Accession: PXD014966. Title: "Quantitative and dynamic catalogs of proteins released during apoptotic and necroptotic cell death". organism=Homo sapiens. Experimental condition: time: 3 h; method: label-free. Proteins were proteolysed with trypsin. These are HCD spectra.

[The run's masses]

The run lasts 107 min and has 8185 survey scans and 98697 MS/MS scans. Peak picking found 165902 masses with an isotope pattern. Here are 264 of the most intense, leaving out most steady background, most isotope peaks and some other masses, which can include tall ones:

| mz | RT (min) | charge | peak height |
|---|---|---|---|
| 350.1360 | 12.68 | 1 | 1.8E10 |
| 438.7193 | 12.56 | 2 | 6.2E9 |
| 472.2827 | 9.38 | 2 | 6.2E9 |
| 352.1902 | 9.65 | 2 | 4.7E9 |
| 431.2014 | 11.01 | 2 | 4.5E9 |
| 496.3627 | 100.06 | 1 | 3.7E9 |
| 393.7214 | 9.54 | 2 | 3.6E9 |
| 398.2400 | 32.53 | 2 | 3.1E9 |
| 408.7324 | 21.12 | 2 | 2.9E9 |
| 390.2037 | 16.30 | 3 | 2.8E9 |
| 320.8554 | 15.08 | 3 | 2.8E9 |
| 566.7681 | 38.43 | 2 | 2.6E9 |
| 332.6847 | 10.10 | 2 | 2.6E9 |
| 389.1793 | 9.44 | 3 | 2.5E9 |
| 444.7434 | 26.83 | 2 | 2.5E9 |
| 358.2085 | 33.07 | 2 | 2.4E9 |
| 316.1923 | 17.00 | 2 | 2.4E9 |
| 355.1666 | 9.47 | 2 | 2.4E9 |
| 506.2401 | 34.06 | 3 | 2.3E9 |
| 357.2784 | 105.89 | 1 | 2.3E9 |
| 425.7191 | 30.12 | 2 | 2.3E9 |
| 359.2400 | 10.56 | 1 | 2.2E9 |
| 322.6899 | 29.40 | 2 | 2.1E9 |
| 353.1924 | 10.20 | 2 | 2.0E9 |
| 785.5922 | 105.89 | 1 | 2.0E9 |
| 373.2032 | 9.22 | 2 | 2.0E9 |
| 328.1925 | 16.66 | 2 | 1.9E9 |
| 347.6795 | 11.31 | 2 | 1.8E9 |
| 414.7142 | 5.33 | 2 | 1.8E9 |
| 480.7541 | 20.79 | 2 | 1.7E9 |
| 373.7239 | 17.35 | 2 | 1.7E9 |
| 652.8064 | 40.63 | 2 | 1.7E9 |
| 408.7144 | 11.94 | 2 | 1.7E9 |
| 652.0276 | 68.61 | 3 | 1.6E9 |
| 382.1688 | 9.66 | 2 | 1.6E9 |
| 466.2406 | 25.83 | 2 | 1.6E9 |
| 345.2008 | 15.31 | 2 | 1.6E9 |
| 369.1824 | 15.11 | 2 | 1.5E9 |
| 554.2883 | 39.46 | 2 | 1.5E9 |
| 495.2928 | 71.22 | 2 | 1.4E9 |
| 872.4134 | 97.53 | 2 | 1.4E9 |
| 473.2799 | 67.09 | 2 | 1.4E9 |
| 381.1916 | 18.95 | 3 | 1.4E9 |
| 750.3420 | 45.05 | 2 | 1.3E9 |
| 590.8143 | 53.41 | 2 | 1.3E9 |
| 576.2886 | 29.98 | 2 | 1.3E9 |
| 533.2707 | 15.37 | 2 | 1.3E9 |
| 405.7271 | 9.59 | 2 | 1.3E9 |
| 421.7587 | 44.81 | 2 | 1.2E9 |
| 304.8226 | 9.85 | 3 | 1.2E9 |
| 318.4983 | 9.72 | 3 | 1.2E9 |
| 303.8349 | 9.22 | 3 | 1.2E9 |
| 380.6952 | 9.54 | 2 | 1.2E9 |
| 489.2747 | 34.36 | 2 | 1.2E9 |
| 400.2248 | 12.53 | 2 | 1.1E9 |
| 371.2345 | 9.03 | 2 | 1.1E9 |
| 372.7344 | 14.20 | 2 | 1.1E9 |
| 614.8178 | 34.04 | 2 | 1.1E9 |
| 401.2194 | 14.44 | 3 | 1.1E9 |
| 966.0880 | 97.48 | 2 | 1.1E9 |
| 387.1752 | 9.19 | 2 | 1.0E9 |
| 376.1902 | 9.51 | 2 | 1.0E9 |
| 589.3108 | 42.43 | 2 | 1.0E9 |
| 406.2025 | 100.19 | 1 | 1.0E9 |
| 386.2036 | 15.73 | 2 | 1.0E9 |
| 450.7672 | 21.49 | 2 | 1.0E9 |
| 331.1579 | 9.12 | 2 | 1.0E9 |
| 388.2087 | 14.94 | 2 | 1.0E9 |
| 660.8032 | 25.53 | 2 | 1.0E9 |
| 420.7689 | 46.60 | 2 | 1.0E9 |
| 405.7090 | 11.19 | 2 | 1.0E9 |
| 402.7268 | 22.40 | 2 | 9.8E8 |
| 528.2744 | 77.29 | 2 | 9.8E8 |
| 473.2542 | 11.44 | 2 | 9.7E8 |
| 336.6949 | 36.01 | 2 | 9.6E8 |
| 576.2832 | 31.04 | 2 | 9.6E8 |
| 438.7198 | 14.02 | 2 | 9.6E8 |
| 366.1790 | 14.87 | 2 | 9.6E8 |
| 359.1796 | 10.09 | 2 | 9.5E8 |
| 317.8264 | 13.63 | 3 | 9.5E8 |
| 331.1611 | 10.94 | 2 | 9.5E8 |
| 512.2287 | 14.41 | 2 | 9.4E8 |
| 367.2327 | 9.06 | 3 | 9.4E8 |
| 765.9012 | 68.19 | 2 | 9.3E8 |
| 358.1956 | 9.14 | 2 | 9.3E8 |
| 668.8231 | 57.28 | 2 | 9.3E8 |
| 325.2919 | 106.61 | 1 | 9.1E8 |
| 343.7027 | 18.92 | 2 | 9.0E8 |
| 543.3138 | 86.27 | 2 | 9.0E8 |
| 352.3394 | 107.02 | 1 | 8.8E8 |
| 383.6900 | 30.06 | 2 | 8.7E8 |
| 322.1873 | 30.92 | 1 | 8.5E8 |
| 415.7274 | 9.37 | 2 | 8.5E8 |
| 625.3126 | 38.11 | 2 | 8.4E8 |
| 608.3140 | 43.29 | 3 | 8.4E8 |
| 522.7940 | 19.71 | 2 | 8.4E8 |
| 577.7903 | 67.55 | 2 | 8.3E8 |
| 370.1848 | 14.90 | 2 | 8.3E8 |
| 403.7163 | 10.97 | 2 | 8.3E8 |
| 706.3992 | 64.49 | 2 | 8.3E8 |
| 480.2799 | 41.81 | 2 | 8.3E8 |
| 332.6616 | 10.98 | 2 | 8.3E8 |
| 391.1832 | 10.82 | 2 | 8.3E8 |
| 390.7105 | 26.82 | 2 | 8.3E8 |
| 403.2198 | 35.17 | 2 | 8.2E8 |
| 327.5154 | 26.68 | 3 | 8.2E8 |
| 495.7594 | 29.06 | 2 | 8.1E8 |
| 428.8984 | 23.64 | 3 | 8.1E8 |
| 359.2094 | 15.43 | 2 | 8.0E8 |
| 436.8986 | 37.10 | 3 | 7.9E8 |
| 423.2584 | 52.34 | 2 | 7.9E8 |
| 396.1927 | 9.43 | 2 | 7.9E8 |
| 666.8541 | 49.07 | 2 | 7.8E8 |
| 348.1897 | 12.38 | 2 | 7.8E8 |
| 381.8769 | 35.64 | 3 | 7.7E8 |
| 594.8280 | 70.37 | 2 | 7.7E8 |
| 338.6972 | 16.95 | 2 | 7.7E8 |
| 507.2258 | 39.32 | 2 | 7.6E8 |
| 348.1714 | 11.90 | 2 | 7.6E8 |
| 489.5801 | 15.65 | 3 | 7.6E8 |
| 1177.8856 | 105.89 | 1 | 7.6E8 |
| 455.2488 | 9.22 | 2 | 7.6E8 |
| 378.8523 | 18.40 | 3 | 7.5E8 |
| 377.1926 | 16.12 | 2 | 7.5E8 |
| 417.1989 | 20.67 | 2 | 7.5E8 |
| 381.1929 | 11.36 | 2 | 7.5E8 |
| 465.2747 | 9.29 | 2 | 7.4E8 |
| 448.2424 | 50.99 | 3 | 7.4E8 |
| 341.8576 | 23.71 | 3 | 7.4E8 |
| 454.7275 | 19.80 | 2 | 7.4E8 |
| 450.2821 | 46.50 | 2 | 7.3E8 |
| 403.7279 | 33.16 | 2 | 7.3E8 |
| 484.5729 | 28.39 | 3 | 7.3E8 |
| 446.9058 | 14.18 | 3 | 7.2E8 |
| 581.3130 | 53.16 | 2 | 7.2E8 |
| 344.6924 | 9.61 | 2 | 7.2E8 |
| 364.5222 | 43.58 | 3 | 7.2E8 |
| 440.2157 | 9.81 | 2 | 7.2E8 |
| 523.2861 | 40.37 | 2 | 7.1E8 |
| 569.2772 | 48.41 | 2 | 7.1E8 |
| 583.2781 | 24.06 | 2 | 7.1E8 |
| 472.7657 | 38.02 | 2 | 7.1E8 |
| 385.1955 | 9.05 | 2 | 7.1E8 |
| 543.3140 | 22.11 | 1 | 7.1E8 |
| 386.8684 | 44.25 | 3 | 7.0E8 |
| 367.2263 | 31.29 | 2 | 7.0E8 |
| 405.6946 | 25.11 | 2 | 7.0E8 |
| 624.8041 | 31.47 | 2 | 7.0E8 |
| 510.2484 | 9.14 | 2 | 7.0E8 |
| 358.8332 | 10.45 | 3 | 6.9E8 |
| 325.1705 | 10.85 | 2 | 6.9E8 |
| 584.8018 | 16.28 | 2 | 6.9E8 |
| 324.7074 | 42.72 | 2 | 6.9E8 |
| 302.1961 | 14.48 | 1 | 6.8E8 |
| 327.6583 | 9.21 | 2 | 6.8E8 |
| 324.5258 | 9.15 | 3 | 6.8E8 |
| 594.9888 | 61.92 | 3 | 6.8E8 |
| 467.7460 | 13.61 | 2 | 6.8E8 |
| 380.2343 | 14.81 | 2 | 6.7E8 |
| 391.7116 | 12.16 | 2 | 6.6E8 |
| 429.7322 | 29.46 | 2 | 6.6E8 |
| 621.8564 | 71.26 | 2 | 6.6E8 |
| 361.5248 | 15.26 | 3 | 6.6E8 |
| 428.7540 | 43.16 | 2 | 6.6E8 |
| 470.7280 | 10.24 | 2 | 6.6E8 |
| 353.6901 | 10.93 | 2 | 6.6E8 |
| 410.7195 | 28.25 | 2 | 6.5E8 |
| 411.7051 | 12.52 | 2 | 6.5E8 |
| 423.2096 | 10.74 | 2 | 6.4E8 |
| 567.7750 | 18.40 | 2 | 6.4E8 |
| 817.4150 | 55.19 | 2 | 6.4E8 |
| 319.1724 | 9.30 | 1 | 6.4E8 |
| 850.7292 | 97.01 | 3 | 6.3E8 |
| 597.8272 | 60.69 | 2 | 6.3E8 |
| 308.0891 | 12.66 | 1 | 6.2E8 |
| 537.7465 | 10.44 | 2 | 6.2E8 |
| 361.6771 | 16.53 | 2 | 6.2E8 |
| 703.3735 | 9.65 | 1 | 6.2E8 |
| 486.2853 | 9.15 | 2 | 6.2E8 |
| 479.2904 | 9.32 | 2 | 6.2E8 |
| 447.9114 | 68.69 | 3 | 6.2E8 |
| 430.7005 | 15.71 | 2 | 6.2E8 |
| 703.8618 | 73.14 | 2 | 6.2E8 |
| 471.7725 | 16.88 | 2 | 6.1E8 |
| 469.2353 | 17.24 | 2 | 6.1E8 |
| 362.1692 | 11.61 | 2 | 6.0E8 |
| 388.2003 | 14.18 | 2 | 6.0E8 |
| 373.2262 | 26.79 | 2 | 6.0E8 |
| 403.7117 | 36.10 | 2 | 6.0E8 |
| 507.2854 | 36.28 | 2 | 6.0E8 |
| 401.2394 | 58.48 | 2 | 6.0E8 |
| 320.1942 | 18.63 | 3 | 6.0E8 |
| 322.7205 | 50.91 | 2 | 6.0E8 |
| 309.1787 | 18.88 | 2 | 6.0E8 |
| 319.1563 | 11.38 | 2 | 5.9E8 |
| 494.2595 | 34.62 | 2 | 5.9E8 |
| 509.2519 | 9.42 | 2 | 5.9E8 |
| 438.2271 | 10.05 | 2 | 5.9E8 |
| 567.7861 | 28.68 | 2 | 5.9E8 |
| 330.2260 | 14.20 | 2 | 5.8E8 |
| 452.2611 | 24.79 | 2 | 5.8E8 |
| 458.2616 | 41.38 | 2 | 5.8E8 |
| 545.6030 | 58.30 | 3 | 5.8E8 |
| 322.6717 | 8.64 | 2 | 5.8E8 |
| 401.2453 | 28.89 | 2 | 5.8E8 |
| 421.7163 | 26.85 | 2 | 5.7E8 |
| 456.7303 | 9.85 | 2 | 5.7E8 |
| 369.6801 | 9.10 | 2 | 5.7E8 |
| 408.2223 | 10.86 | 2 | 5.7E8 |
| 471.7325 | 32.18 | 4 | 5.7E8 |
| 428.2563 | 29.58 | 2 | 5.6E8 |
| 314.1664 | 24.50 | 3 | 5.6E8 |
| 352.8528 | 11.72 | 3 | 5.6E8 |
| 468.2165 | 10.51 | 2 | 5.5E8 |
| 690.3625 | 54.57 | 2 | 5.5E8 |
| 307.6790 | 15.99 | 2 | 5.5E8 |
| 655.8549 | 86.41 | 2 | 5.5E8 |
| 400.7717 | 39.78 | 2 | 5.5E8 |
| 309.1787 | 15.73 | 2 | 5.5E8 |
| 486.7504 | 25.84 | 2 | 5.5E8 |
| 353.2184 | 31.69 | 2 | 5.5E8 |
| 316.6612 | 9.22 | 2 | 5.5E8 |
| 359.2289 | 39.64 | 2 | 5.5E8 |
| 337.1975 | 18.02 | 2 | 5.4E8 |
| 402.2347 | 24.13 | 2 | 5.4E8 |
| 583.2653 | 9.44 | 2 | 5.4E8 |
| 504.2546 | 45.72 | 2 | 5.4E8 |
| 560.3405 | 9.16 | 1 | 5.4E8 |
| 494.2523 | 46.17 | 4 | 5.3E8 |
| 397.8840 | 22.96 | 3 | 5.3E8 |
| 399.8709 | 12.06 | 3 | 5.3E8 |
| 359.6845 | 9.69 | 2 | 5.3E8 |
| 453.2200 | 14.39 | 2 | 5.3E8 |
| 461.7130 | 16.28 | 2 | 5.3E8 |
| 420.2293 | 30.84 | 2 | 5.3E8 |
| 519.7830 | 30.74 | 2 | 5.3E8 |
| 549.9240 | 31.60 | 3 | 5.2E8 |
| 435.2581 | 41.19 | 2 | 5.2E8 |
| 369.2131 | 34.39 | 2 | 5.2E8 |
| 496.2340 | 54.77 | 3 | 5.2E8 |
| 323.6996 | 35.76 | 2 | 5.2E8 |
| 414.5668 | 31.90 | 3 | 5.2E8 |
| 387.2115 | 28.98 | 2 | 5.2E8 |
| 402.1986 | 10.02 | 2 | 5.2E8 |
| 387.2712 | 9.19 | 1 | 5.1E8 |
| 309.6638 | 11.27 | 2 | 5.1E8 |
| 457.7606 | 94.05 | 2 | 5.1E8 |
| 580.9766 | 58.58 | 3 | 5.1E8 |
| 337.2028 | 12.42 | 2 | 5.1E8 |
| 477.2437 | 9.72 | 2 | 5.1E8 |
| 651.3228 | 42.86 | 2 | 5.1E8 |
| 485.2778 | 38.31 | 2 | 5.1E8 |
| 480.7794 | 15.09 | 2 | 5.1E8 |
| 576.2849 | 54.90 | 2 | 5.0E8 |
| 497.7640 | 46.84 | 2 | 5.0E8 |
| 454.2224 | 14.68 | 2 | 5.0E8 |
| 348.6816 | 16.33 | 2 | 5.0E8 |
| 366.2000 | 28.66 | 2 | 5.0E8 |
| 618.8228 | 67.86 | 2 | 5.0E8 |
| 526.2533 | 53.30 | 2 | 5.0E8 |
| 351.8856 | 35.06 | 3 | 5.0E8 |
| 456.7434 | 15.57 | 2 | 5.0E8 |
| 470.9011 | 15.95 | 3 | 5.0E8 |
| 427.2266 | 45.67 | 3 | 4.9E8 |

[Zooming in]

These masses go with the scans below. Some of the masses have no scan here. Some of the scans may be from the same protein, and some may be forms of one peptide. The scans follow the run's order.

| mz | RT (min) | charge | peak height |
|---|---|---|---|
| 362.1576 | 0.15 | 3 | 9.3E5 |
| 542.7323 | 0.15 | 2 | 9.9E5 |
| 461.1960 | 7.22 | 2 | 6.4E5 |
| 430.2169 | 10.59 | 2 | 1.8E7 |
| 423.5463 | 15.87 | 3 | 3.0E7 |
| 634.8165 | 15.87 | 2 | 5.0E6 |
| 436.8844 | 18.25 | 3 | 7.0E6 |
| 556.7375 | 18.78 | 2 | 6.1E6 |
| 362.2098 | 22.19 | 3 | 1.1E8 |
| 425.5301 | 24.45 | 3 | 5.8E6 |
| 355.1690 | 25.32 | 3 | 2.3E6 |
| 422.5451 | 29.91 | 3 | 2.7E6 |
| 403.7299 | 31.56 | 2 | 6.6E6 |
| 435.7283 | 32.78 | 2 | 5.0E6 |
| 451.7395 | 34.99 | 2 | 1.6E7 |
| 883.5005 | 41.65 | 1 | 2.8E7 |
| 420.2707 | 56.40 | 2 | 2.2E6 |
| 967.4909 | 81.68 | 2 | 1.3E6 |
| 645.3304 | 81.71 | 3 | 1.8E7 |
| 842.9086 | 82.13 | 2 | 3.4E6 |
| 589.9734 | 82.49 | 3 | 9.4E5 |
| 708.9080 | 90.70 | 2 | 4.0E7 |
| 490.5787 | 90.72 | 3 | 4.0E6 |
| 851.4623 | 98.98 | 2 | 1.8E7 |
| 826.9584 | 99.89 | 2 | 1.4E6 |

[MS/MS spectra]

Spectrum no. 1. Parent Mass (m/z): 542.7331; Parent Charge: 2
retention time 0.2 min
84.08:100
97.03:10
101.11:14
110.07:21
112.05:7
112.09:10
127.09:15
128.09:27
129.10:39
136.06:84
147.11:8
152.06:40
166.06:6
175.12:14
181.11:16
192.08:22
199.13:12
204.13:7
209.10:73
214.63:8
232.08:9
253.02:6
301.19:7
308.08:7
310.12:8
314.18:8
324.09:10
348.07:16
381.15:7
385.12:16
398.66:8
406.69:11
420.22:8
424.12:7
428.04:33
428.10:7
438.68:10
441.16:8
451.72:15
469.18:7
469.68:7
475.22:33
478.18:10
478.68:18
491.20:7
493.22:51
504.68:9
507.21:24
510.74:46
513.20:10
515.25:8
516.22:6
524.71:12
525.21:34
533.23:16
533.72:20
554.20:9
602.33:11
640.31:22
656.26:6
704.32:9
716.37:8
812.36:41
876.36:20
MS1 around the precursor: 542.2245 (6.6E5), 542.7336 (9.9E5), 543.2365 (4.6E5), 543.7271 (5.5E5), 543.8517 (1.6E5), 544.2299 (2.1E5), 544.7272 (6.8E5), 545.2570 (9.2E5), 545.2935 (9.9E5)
Fragment assignments:
209.10: b2
510.74: prec-64^2
812.36: y8-64
475.22: y9-64^2
507.21: y9^2
640.31: y6-64
110.07: immonium H
533.72: prec-18^2
876.36: y8
181.11: a2
175.12: y1
406.69: y8-64^2
438.68: y8^2
112.09: immonium R-17
704.32: y6
420.22: y4
381.15: b4
Peptide matches:
  AHGDHM(+15.99)ASSR (almost certain)
From: Probable ATP-dependent RNA helicase DDX20 (DDX20, Q9UHI6)

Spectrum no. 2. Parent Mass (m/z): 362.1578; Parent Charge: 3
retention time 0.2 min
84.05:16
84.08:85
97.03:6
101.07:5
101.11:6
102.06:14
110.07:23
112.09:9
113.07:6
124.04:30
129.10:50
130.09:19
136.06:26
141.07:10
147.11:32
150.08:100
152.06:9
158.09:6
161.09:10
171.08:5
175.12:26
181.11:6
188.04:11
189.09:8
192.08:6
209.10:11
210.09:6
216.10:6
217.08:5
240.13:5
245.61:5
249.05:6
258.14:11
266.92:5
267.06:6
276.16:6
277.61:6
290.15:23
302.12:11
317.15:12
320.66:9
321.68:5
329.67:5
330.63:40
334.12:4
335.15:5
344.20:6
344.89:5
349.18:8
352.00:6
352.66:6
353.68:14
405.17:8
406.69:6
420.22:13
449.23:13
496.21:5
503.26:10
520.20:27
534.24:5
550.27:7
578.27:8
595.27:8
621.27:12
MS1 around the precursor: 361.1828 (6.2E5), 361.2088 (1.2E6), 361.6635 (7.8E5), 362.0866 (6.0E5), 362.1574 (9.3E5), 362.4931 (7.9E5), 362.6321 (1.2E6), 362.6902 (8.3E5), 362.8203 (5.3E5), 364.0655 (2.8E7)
Same neutral mass as scan 1, at another charge and at about the same time. Shared peaks include that scan's b2, y1 and y4.
Fragment assignments:
175.12: y1
110.07: immonium H
420.22: y4
209.10: b2
503.26: y5-64
112.09: immonium R-17
320.66: y6-64^2
349.18: y3
352.66: y6^2
181.11: a2
158.09: y1-17
Peptide matches:
  AHGDHM(+15.99)ASSR (highly likely)
From: Probable ATP-dependent RNA helicase DDX20 (DDX20, Q9UHI6)

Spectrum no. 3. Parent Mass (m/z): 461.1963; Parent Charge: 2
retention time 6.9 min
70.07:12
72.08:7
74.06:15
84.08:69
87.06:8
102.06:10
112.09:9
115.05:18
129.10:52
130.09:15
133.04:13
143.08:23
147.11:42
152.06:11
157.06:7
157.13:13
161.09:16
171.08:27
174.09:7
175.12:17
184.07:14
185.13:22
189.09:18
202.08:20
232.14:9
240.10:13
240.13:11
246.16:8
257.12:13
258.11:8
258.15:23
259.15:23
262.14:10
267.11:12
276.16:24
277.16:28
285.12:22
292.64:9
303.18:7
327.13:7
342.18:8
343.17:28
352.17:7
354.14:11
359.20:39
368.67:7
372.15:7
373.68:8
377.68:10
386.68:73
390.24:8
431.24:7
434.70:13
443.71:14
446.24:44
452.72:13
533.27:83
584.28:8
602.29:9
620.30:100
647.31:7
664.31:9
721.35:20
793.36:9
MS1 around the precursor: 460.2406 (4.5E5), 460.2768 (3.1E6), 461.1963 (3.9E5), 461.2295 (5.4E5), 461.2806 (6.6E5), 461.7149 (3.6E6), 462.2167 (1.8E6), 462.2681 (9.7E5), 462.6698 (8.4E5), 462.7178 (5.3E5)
Fragment assignments:
175.12: y1
74.06: immonium T
133.04: a1
112.09: immonium R-17
232.14: y2
87.06: immonium N
303.18: y3
431.24: y4
647.31: y6
Peptide matches:
  C(+57.02)NTDQAGR (more likely than not)
From: DNA replication licensing factor MCM5 (MCM5, P33992), if the peptide is right

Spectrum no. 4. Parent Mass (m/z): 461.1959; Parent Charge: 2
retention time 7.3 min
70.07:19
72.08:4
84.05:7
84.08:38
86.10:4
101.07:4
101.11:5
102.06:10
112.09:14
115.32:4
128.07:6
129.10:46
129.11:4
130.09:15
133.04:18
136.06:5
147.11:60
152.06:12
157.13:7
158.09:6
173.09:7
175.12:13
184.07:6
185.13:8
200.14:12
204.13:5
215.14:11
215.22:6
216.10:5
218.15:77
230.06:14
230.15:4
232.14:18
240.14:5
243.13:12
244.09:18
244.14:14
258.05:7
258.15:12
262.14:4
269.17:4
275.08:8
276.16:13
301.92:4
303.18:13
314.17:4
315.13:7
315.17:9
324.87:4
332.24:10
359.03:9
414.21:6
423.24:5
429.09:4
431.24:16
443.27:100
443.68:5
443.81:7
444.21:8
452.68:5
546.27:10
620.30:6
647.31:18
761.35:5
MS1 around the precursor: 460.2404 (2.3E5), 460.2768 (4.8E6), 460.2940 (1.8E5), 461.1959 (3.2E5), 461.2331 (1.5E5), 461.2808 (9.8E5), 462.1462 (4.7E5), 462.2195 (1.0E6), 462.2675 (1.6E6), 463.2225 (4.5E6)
Fragment assignments:
647.31: y6
133.04: a1
232.14: y2
431.24: y4
112.09: immonium R-17
303.18: y3
175.12: y1
546.27: y5
275.08: b2
84.05: immonium Q-17
258.05: b2-17
158.09: y1-17
414.21: y4-17
452.68: prec-17^2
761.35: y7
101.07: immonium Q
129.11: immonium R
Peptide matches:
  C(+57.02)NTDQAGR (almost certain)
From: DNA replication licensing factor MCM5 (MCM5, P33992)

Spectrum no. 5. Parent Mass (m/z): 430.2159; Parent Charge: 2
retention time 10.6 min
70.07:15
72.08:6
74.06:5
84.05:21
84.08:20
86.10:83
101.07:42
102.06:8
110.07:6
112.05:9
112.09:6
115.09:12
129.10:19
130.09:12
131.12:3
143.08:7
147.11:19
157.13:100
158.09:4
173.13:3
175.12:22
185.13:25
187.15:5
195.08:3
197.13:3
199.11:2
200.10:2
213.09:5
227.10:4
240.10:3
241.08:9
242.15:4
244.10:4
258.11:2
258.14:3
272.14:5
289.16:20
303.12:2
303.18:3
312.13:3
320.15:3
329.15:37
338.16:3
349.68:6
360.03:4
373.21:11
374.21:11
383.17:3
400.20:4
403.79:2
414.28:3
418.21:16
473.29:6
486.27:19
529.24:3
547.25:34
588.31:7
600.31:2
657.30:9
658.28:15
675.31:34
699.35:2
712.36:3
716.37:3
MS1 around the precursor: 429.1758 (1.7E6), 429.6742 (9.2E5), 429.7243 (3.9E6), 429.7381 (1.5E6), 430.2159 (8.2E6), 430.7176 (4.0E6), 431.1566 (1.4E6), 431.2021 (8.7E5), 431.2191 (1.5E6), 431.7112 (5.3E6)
Fragment assignments:
157.13: a2
86.10: immonium L/I
101.07: immonium Q
329.15: y5-18^2
675.31: y5
547.25: y4
185.13: b2
175.12: y1
84.05: immonium E-18
289.16: y2
418.21: y3
658.28: y5-17
657.30: y5-18
102.06: immonium E
112.09: immonium R-17
272.14: y2-17
242.15: int LQ
400.20: y3-18
158.09: y1-17
244.10: int EN
240.10: int QE-18
338.16: y5^2
529.24: y4-18
258.11: int QE
Peptide matches:
  ALQEENR (almost certain)
From: Coiled-coil domain-containing protein 6 (CCDC6, Q16204)

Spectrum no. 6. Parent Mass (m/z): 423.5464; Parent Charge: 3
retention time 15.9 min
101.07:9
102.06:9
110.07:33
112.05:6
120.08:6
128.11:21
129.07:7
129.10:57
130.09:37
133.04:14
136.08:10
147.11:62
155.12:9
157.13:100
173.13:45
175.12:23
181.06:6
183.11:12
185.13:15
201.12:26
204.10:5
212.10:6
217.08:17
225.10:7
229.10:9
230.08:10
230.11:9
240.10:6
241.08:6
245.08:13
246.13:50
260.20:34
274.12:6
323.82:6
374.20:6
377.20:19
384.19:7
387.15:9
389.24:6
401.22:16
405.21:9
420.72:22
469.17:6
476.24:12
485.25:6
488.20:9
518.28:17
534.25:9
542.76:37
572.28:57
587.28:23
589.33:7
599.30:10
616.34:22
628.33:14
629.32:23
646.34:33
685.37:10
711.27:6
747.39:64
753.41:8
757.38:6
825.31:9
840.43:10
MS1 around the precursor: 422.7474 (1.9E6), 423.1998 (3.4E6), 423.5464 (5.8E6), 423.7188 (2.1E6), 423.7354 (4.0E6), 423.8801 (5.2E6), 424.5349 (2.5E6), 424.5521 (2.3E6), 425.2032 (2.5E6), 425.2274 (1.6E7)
Fragment assignments:
157.13: a2
147.11: y1
129.10: y1-18
130.09: y1-17
542.76: y9^2
260.20: y2
110.07: immonium H
420.72: y7^2
616.34: y5
377.20: y6^2
185.13: b2
476.24: y8-18^2
599.30: y10^2
840.43: y7
534.25: y9-17^2
102.06: immonium E
101.07: immonium Q
753.41: y6
485.25: y8^2
469.17: int DESH
Peptide matches:
  ALDESHNQNLK (almost certain)
From: Serine/threonine-protein kinase 10 (STK10, O94804)

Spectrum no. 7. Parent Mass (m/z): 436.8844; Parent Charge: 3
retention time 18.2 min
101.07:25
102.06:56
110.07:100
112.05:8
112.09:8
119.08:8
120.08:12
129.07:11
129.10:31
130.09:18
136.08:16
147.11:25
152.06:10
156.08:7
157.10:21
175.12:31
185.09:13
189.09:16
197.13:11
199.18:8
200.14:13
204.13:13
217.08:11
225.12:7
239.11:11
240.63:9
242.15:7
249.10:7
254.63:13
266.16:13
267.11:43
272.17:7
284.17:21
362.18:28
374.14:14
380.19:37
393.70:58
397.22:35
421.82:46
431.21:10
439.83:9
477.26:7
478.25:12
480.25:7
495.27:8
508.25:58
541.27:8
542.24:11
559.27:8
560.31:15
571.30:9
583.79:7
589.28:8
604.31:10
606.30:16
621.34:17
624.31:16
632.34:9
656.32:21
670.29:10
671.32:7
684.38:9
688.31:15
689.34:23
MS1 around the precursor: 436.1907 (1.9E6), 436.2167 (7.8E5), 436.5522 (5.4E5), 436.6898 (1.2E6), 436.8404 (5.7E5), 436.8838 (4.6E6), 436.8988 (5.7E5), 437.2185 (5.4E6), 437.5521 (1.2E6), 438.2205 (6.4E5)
Fragment assignments:
110.07: immonium H
508.25: b4
102.06: immonium E
267.11: b2
380.19: b3
129.10: y1-18
362.18: b3-18
101.07: immonium Q
147.11: y1
284.17: y2
130.09: y1-17
621.34: b5
624.31: y5-64
688.31: y5
254.63: b4^2
266.16: y2-18
542.24: y4-17
239.11: a2
431.21: y3
670.29: y5-18
604.31: b5-17
559.27: y4
495.27: y4-64
249.10: b2-18
480.25: a4
Peptide matches:
  HELQLEQM(+15.99)HK (almost certain)
From: Serine/threonine-protein kinase 10 (STK10, O94804)

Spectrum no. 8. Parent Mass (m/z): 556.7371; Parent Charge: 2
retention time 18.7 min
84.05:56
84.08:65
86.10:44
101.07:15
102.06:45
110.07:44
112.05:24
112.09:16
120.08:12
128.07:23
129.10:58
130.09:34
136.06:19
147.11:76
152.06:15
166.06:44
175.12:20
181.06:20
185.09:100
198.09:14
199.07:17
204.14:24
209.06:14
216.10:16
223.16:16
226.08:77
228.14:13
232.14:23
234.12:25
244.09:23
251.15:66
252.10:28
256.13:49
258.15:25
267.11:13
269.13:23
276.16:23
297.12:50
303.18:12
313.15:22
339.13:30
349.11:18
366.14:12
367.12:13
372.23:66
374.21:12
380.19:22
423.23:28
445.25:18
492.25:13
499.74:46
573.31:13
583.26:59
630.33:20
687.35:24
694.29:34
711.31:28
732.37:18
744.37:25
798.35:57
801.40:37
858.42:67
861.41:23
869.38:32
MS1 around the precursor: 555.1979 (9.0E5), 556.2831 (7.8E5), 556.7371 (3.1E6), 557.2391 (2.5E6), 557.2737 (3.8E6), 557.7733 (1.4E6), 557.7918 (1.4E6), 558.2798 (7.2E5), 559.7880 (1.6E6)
Fragment assignments:
226.08: b2-18
147.11: y1
84.08: immonium K-17
583.26: y4
129.10: y1-18
798.35: y6
84.05: immonium E-18
297.12: b3-18
102.06: a1
694.29: y5-17
130.09: y1-17
869.38: y7
423.23: y3
711.31: y5
258.15: y2-18
244.09: b2
276.16: y2
216.10: a2
101.07: immonium Q
120.08: immonium F
Peptide matches:
  ENASQC(+57.02)FEK (almost certain)
From: RNA polymerase-associated protein CTR9 homolog (CTR9, Q6PD62)

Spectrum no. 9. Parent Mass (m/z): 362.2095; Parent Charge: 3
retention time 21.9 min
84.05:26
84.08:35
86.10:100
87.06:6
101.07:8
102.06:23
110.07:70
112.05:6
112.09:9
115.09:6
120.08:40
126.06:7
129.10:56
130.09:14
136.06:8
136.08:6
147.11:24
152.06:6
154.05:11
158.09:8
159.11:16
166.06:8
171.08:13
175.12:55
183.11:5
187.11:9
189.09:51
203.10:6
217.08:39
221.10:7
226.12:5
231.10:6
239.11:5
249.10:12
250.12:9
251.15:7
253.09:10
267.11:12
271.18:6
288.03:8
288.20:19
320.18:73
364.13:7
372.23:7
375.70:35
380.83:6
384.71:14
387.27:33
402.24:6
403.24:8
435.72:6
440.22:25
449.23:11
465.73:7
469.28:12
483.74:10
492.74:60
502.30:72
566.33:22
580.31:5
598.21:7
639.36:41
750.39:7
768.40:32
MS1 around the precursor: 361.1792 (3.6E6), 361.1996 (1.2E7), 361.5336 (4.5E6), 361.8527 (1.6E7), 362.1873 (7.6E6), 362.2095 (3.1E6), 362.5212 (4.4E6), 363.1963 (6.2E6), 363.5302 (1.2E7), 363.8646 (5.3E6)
Fragment assignments: nothing assigned
Peptide matches: no confident match

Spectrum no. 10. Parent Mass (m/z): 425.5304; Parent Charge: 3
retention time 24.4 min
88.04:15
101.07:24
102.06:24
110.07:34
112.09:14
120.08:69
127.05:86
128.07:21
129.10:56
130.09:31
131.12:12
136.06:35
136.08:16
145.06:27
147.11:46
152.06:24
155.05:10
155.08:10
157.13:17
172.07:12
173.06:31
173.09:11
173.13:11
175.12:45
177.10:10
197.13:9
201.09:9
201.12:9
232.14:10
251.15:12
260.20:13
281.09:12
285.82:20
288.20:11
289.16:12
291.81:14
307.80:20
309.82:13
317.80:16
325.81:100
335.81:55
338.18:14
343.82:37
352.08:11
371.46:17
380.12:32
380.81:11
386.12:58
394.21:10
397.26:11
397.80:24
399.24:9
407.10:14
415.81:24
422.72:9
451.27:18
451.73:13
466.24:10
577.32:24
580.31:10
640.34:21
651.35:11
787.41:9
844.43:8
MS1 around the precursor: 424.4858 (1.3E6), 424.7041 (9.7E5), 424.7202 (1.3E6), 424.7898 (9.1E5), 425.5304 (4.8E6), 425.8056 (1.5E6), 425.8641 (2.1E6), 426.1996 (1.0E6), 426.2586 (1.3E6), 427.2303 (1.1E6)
Fragment assignments:
120.08: immonium F
129.10: y1-18
147.11: y1
110.07: immonium H
173.06: b2
130.09: y1-17
145.06: a2
102.06: immonium E
640.34: y5
88.04: immonium D
260.20: y2
397.26: y3
155.05: b2-18
394.21: y6^2
466.24: y8^2
422.72: y7^2
787.41: y6
844.43: y7
Peptide matches:
  GDGNSGFNEHLK (almost certain)
From: TP53-binding protein 1 (TP53BP1, Q12888)

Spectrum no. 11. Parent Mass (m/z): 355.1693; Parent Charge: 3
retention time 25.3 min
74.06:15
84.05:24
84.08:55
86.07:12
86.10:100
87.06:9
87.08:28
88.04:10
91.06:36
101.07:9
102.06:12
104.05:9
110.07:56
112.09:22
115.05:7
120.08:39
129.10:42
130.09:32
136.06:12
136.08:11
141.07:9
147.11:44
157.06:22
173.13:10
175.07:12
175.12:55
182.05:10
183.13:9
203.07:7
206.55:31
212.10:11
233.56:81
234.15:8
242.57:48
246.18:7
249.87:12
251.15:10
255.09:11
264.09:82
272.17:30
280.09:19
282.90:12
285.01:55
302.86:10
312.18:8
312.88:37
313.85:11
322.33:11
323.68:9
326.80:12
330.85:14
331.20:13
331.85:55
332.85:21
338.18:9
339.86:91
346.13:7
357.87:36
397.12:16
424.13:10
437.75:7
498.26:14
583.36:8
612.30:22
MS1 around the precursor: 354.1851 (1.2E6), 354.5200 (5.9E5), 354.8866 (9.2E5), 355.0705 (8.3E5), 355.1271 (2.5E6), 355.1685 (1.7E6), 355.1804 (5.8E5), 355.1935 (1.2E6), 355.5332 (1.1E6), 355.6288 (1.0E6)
Fragment assignments:
86.10: immonium L/I
110.07: immonium H
84.08: immonium K-17
147.11: y1
129.10: y1-18
130.09: y1-17
74.06: y1^2
175.07: a2
88.04: immonium D
104.05: immonium M
583.36: y5
246.18: y2
203.07: b2
Peptide matches:
  SDMM(+15.99)SHLVK (about even)
  SDM(+15.99)MSHLVK (about even)
From: DNA replication licensing factor MCM5 (MCM5, P33992)

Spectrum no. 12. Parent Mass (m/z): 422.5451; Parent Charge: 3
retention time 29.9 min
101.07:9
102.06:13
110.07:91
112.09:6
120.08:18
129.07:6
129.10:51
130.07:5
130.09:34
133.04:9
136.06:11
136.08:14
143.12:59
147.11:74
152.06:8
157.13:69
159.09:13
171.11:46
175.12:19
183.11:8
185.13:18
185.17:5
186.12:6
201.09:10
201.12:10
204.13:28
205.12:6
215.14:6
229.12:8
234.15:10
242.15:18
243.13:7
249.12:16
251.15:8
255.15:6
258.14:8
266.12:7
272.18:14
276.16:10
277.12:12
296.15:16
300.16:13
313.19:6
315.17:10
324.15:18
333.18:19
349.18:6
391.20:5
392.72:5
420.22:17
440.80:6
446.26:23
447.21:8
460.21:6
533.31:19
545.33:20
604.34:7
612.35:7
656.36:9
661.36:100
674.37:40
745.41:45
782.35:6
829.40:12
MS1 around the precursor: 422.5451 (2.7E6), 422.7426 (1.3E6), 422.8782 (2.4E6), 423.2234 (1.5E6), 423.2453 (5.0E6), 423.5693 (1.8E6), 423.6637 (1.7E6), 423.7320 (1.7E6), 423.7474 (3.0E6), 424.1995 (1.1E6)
Fragment assignments:
110.07: immonium H
147.11: y1
129.10: y1-18
130.09: y1-17
324.15: b2
296.15: a2
159.09: immonium W
829.40: y8
234.15: y2
133.04: immonium C(cam)
612.35: y6
266.12: int GAH
460.21: b8^2
782.35: b7
Peptide matches:
  HWIGC(+57.02)GAHLSK (almost certain)
From: Small ribosomal subunit protein bS16m (MRPS16, Q9Y3D3)

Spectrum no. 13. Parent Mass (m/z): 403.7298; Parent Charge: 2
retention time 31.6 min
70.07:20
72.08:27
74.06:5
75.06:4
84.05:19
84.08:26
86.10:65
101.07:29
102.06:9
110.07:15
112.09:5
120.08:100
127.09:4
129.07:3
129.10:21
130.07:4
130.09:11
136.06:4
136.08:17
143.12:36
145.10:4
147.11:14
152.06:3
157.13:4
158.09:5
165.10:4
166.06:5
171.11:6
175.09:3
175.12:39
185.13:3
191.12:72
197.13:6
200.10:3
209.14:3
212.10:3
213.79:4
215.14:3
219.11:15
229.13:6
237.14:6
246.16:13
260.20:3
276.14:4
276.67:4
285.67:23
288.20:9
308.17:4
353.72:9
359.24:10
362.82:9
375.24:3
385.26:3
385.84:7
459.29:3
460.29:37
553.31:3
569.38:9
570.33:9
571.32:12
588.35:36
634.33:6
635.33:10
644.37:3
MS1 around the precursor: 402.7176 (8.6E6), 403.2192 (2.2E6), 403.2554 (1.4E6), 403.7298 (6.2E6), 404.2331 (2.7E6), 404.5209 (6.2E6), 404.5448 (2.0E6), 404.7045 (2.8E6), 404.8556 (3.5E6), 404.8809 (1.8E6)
Fragment assignments:
120.08: immonium F
191.12: a2
86.10: immonium L/I
175.12: y1
460.29: y4
588.35: y5
101.07: immonium Q
285.67: y5-18^2
84.05: immonium Q-17
219.11: b2
246.16: y2
571.32: y5-17
359.24: y3
229.13: y2-17
197.13: int TI-18
112.09: immonium R-17
158.09: y1-17
74.06: immonium T
276.14: int FQ
157.13: int IA-28
215.14: int TI
185.13: int IA
Peptide matches:
  AFQTIAR (highly likely)
From: Ras-related protein Rab-7a (RAB7A, P51149) (or a close relative)

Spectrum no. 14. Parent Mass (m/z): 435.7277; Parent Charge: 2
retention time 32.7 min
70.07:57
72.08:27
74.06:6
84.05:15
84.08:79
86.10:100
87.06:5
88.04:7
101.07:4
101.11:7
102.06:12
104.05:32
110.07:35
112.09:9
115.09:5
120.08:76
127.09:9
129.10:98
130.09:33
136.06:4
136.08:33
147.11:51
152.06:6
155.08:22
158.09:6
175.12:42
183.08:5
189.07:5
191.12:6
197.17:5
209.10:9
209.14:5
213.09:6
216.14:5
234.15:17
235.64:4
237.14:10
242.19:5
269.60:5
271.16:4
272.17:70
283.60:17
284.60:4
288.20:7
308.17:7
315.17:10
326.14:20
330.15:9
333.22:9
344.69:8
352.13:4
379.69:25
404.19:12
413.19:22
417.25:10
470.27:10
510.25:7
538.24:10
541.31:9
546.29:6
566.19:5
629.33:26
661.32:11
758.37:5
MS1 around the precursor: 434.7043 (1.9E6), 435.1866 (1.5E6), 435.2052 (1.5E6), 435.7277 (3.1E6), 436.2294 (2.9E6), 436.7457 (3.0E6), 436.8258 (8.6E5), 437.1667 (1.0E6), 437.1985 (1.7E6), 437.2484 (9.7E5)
Fragment assignments:
129.10: y1-18
84.08: immonium K-17
120.08: immonium F
147.11: y1
110.07: immonium H
130.09: y1-17
72.08: immonium V
155.08: a2
234.15: y2
84.05: a1
470.27: y4
538.24: b5
541.31: y5
330.15: b3
344.69: y6^2
101.11: immonium K
308.17: int AHV
510.25: a5
183.08: b2
216.14: y2-18
271.16: y5^2
235.64: y4^2
101.07: immonium Q
Peptide matches:
  (-17.03)-QAFAHVSK (almost certain)
From: m-AAA protease-interacting protein 1, mitochondrial (MAIP1, Q8WWC4)

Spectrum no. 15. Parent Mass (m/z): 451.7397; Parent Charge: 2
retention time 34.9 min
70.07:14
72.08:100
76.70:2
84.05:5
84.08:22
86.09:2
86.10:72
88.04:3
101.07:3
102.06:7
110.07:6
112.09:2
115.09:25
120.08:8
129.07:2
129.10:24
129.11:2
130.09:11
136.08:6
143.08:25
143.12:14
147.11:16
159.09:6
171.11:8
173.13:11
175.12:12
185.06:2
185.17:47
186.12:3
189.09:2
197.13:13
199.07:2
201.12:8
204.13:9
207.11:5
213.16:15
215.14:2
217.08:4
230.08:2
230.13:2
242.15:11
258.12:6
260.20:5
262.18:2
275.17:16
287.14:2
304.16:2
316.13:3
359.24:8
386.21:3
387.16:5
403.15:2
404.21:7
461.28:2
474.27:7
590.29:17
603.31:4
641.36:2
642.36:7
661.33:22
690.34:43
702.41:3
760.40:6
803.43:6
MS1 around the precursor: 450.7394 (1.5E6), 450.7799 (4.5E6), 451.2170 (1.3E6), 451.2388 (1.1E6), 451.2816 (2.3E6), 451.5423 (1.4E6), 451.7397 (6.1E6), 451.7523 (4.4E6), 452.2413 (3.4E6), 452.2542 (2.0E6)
Fragment assignments:
72.08: immonium V
115.09: a2
143.08: b2
129.10: y1-18
84.08: immonium K-17
661.33: y6
590.29: y5
147.11: y1
275.17: y3
130.09: y1-17
242.15: b3
204.13: y2
404.21: y4
102.06: immonium E
760.40: y7
159.09: immonium W
84.05: immonium E-18
186.12: y2-18
386.21: y4-18
287.14: y5-17^2
Peptide matches:
  AAVAWEAGK (highly likely)

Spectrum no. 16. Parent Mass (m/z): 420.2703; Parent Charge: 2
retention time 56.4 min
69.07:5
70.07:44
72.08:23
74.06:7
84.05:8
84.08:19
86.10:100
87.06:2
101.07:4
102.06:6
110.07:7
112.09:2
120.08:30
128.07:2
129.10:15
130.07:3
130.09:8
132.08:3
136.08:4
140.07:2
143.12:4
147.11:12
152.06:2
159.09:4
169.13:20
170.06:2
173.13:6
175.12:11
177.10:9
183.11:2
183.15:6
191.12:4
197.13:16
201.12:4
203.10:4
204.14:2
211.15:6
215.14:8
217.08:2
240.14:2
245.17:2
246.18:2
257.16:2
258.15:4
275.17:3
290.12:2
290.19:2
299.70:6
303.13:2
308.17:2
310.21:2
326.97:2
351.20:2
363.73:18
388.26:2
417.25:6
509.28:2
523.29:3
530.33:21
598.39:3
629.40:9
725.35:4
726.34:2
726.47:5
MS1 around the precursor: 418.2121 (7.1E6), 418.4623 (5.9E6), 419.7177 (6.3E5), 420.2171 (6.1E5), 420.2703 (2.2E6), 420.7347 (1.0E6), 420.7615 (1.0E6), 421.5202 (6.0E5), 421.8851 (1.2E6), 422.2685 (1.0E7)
Fragment assignments:
86.10: immonium L/I
70.07: immonium P
72.08: immonium V
530.33: y4
169.13: int PV-28
363.73: y6^2
197.13: int PV
175.12: y1
629.40: y5
84.05: immonium E-18
183.15: a2
211.15: b2
417.25: y3
102.06: immonium E
310.21: b3
112.09: immonium R-17
Peptide matches:
  IPVIIER (more likely than not)
From: Microtubule-associated protein 1 light chain 3 beta 2 (MAP1LC3B2, A6NCE7) (or a close relative), if the peptide is right

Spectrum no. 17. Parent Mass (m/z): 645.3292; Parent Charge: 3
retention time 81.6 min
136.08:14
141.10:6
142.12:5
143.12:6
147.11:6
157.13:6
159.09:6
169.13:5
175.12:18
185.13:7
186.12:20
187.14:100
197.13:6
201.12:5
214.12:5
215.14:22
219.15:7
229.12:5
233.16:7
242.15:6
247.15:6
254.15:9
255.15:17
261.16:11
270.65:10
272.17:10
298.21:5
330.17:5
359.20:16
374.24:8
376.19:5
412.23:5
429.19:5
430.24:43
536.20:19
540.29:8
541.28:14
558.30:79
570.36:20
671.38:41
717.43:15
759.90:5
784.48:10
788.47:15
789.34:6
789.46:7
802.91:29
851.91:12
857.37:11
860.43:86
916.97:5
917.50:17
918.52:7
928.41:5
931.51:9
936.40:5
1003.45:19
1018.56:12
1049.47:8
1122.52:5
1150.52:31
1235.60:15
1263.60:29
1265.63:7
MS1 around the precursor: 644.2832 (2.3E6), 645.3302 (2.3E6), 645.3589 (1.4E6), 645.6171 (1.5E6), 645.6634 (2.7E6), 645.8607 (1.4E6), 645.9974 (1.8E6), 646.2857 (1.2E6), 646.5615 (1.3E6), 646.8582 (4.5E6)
Fragment assignments:
187.14: a2
860.43: y14^2
558.30: y5
430.24: y4
671.38: y6
1150.52: b9
1263.60: b10
802.91: y13^2
215.14: b2
1003.45: b8
175.12: y1
255.15: y2-17
359.20: y3
541.28: y5-17
851.91: y14-17^2
272.17: y2
270.65: y5-18^2
540.29: y5-18
197.13: b2-18
159.09: immonium W
242.15: int IQ
916.97: y15^2
330.17: b3
229.12: int LD
429.19: b7-17^2
412.23: y4-18
1122.52: a9
201.12: int LD-28
Peptide matches:
  TLDSWRDEFLIQASPR (almost certain)
From: Ras-related protein Rab-7a (RAB7A, P51149)
Probable second peptide in the scan: GTLTEAFPVLGGK/2 at m/z 645.36, with y1 147.11, y3 261.16, y4 374.24, y6 570.36, y7 717.43, y8 788.47, y10 1018.56

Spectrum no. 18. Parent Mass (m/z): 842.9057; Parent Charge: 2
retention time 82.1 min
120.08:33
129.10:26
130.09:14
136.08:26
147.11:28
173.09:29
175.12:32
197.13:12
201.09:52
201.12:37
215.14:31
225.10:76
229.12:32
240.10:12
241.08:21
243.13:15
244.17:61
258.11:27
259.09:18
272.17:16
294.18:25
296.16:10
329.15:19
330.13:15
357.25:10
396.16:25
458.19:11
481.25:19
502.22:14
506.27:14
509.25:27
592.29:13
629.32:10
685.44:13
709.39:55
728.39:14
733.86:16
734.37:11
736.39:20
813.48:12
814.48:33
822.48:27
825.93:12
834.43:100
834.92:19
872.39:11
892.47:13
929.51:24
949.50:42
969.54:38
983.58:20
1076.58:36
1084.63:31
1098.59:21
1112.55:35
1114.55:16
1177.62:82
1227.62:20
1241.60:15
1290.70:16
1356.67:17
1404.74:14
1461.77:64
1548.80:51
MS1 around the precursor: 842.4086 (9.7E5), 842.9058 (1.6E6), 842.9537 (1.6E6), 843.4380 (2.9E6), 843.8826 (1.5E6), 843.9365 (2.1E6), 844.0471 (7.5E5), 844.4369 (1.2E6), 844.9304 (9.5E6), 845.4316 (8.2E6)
Fragment assignments:
709.39: y6
201.09: b2
969.54: y8
120.08: immonium F
173.09: a2
147.11: y1
822.48: y7
129.10: y1-18
294.18: y2
1098.59: y9
1227.62: y10
329.15: b3
1356.67: y11
733.86: y12-18^2
130.09: y1-17
458.19: b4
Peptide matches:
  AEQEEEFISNTLFK (almost certain)
From: Coiled-coil domain-containing protein 6 (CCDC6, Q16204)

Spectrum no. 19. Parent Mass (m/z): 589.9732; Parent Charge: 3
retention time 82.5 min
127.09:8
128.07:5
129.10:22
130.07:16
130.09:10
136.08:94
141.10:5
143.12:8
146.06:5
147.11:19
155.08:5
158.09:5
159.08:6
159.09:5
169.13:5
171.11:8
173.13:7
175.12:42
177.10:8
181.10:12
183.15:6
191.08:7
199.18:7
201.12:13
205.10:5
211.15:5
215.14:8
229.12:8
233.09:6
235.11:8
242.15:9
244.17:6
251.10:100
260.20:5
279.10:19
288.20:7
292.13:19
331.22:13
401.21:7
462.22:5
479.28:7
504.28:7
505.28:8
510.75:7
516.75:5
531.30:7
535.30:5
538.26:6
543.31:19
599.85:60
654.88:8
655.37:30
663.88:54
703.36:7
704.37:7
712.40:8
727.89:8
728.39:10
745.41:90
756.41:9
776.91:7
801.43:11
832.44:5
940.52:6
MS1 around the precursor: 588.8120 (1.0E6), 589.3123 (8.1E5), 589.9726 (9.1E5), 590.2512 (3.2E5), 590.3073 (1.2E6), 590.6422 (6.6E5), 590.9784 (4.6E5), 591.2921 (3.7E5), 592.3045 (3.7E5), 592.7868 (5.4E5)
Fragment assignments:
251.10: a2
136.08: immonium Y
745.41: y12^2
599.85: y10^2
663.88: y11^2
175.12: y1
655.37: y11-17^2
292.13: int YQ
279.10: b2
543.31: y9^2
331.22: y2
756.41: y6-17
242.15: int QL
654.88: y11-18^2
479.28: y8^2
531.30: y4
940.52: y8-17
158.09: y1-17
Peptide matches:
  DYYQLQAILEAERR (almost certain)
From: Rho-associated protein kinase 1 (ROCK1, Q13464)

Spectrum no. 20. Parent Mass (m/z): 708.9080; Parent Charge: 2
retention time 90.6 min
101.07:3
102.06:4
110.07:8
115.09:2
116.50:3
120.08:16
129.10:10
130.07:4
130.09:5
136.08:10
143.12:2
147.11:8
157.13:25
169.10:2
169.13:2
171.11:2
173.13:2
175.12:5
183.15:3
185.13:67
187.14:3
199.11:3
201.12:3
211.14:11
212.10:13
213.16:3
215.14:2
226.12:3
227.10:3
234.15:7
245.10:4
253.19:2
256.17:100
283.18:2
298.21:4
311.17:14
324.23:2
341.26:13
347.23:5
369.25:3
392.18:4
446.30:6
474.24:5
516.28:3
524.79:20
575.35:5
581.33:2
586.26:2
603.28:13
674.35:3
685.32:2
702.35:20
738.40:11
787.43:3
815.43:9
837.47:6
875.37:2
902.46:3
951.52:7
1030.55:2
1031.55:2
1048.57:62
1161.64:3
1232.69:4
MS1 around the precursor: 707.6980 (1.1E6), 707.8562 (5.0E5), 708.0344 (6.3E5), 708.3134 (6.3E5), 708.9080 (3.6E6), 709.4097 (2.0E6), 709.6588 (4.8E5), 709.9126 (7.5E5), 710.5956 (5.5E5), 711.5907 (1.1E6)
Fragment assignments:
256.17: b3
185.13: b2
1048.57: y9
157.13: a2
524.79: y9^2
702.35: int PNVYEV
311.17: int PNV
212.10: int PN
341.26: a4
603.28: int PNVYE
738.40: y6
211.14: int LP
129.10: y1-18
136.08: immonium Y
147.11: y1
234.15: y2
951.52: y8
446.30: y4
837.47: y7
130.09: y1-17
474.24: int PNVY
347.23: y3
1232.69: y11
392.18: int VYE
102.06: immonium E
213.16: int VI
369.25: b4
201.12: int IS
516.28: y9-17^2
183.15: int LP-28
1031.55: y9-17
1030.55: y9-18
581.33: y10^2
173.13: int IS-28
Peptide matches:
  LAALPNVYEVISK (almost certain)
From: DNA replication licensing factor MCM5 (MCM5, P33992)

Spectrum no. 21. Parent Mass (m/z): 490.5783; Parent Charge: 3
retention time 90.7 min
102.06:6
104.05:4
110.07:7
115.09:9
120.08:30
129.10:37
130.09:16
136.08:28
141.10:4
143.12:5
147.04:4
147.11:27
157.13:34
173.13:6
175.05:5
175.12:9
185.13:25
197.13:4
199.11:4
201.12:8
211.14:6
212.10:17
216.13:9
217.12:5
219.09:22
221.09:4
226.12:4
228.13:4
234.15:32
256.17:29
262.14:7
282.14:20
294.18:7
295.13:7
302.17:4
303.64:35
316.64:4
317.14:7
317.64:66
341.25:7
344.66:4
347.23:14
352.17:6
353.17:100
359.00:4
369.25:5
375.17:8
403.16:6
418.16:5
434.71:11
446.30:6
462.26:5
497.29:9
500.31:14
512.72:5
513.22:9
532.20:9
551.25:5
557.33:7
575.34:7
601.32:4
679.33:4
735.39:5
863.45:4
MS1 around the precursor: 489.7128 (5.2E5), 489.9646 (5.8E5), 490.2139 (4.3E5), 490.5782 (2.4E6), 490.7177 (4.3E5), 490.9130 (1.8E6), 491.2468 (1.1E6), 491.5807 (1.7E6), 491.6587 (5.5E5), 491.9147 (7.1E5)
Compared with scan 20, this peptide measures about 52.91 Da heavier. The peaks in common include scan 20's b2, b3, b4, y1, y2, y3 and y4. Moved by the same mass, divided by the ion's charge: that scan's y9^2 to 551.25.
Fragment assignments:
129.10: y1-18
157.13: a2
234.15: y2
256.17: b3
136.08: immonium Y
147.11: y1
185.13: b2
130.09: y1-17
347.23: y3
216.13: y2-18
341.25: a4
446.30: y4
217.12: y2-17
369.25: b4
551.25: y9^2
Peptide matches:
  LAALPNVYEVISK + an iron(III) ion in place of three protons (+52.911 Da) (site open) (highly likely)
From: DNA replication licensing factor MCM5 (MCM5, P33992)

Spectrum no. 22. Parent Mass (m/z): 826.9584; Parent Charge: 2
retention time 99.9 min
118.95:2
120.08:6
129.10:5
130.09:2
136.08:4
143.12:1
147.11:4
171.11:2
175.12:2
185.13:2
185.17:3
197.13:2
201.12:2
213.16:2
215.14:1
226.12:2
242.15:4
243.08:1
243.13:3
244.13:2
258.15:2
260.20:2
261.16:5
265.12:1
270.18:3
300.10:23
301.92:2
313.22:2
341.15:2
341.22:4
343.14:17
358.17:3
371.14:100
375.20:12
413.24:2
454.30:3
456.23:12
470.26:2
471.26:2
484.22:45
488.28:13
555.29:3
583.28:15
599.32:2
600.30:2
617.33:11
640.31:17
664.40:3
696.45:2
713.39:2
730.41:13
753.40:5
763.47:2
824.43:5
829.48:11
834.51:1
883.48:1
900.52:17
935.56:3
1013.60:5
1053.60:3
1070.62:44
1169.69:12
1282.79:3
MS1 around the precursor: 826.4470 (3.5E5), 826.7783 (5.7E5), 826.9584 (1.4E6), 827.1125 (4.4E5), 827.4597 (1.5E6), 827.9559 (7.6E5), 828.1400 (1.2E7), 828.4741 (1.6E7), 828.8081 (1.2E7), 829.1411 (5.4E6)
Fragment assignments:
371.14: b4
484.22: b5
1070.62: y10
300.10: b3
343.14: a4
900.52: y8
640.31: b7
730.41: y6
488.28: y4
1169.69: y11
456.23: a5
375.20: y3
617.33: y5
829.48: y7
261.16: y2
129.10: y1-18
1013.60: y9
753.40: b8
824.43: b9
341.22: int VGAL
242.15: int GAL
147.11: y1
185.17: int LV-28
1053.60: y10-17
358.17: y3-17
243.13: int LE
270.18: int LVG
130.09: y1-17
213.16: int LV
471.26: y4-17
470.26: int LELN
599.32: y5-18
600.30: y5-17
713.39: y6-17
171.11: int GL
185.13: int AL
413.24: int AVLE
883.48: y8-17
143.12: int GL-28
215.14: int LE-28
243.08: b2
Peptide matches:
  C(+39.99)VGALVGLAVLELNNK (more likely than not)
From: RNA polymerase-associated protein CTR9 homolog (CTR9, Q6PD62), if the peptide is right

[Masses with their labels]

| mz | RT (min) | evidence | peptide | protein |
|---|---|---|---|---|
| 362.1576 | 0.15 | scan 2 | AHGDHM(+15.99)ASSR | DDX20 |
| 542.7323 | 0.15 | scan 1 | AHGDHM(+15.99)ASSR | DDX20 |
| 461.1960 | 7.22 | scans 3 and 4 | C(+57.02)NTDQAGR | MCM5 |
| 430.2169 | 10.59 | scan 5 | ALQEENR | CCDC6 |
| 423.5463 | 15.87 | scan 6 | ALDESHNQNLK | STK10 |
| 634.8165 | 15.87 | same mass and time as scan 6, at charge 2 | ALDESHNQNLK | STK10 |
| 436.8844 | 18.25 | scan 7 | HELQLEQM(+15.99)HK | STK10 |
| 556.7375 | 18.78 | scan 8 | ENASQC(+57.02)FEK | CTR9 |
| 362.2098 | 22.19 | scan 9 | unassigned | - |
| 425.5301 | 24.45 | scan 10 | GDGNSGFNEHLK | TP53BP1 |
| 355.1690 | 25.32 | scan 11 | SDMM(+15.99)SHLVK (site uncertain) | MCM5 |
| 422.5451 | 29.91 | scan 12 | HWIGC(+57.02)GAHLSK | MRPS16 |
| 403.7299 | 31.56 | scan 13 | AFQTIAR | RAB7A (or a close relative) |
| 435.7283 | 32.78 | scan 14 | (-17.03)-QAFAHVSK | MAIP1 |
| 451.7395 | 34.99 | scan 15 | AAVAWEAGK | - |
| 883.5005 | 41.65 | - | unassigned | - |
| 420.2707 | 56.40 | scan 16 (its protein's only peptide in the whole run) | IPVIIER (uncertain) | MAP1LC3B2 (or a close relative), if the peptide is right (rests on one peptide) |
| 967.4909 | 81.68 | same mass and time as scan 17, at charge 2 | TLDSWRDEFLIQASPR | RAB7A |
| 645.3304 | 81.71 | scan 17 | TLDSWRDEFLIQASPR | RAB7A |
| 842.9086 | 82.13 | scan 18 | AEQEEEFISNTLFK | CCDC6 |
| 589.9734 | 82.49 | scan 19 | DYYQLQAILEAERR | ROCK1 |
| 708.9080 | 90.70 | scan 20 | LAALPNVYEVISK | MCM5 |
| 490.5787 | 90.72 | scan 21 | LAALPNVYEVISK, carrying an iron(III) ion in place of three protons (+52.911 Da) at an undetermined site | MCM5 |
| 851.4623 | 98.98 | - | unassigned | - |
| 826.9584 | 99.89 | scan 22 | C(+39.99)VGALVGLAVLELNNK (uncertain) | CTR9, if the peptide is right |

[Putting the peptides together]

- Scans 4, 11, 20 and 21: 3 peptides of DNA replication licensing factor MCM5 (MCM5, P33992). These scans cover residues 142-150, 197-204 and 325-337 of its 734 residues. Scan 3 may belong here too.
- Scans 5 and 18: 2 peptides of Coiled-coil domain-containing protein 6 (CCDC6, Q16204). These scans cover residues 86-92 and 105-118 of its 474 residues.
- Scans 6 and 7: 2 peptides of Serine/threonine-protein kinase 10 (STK10, O94804). These scans cover residues 587-596 and 901-911 of its 968 residues.
- Scans 13 and 17: 2 peptides of Ras-related protein Rab-7a (RAB7A, P51149). These scans cover residues 98-113 and 165-171 of its 207 residues. 1 of the peptides could also come from a close relative.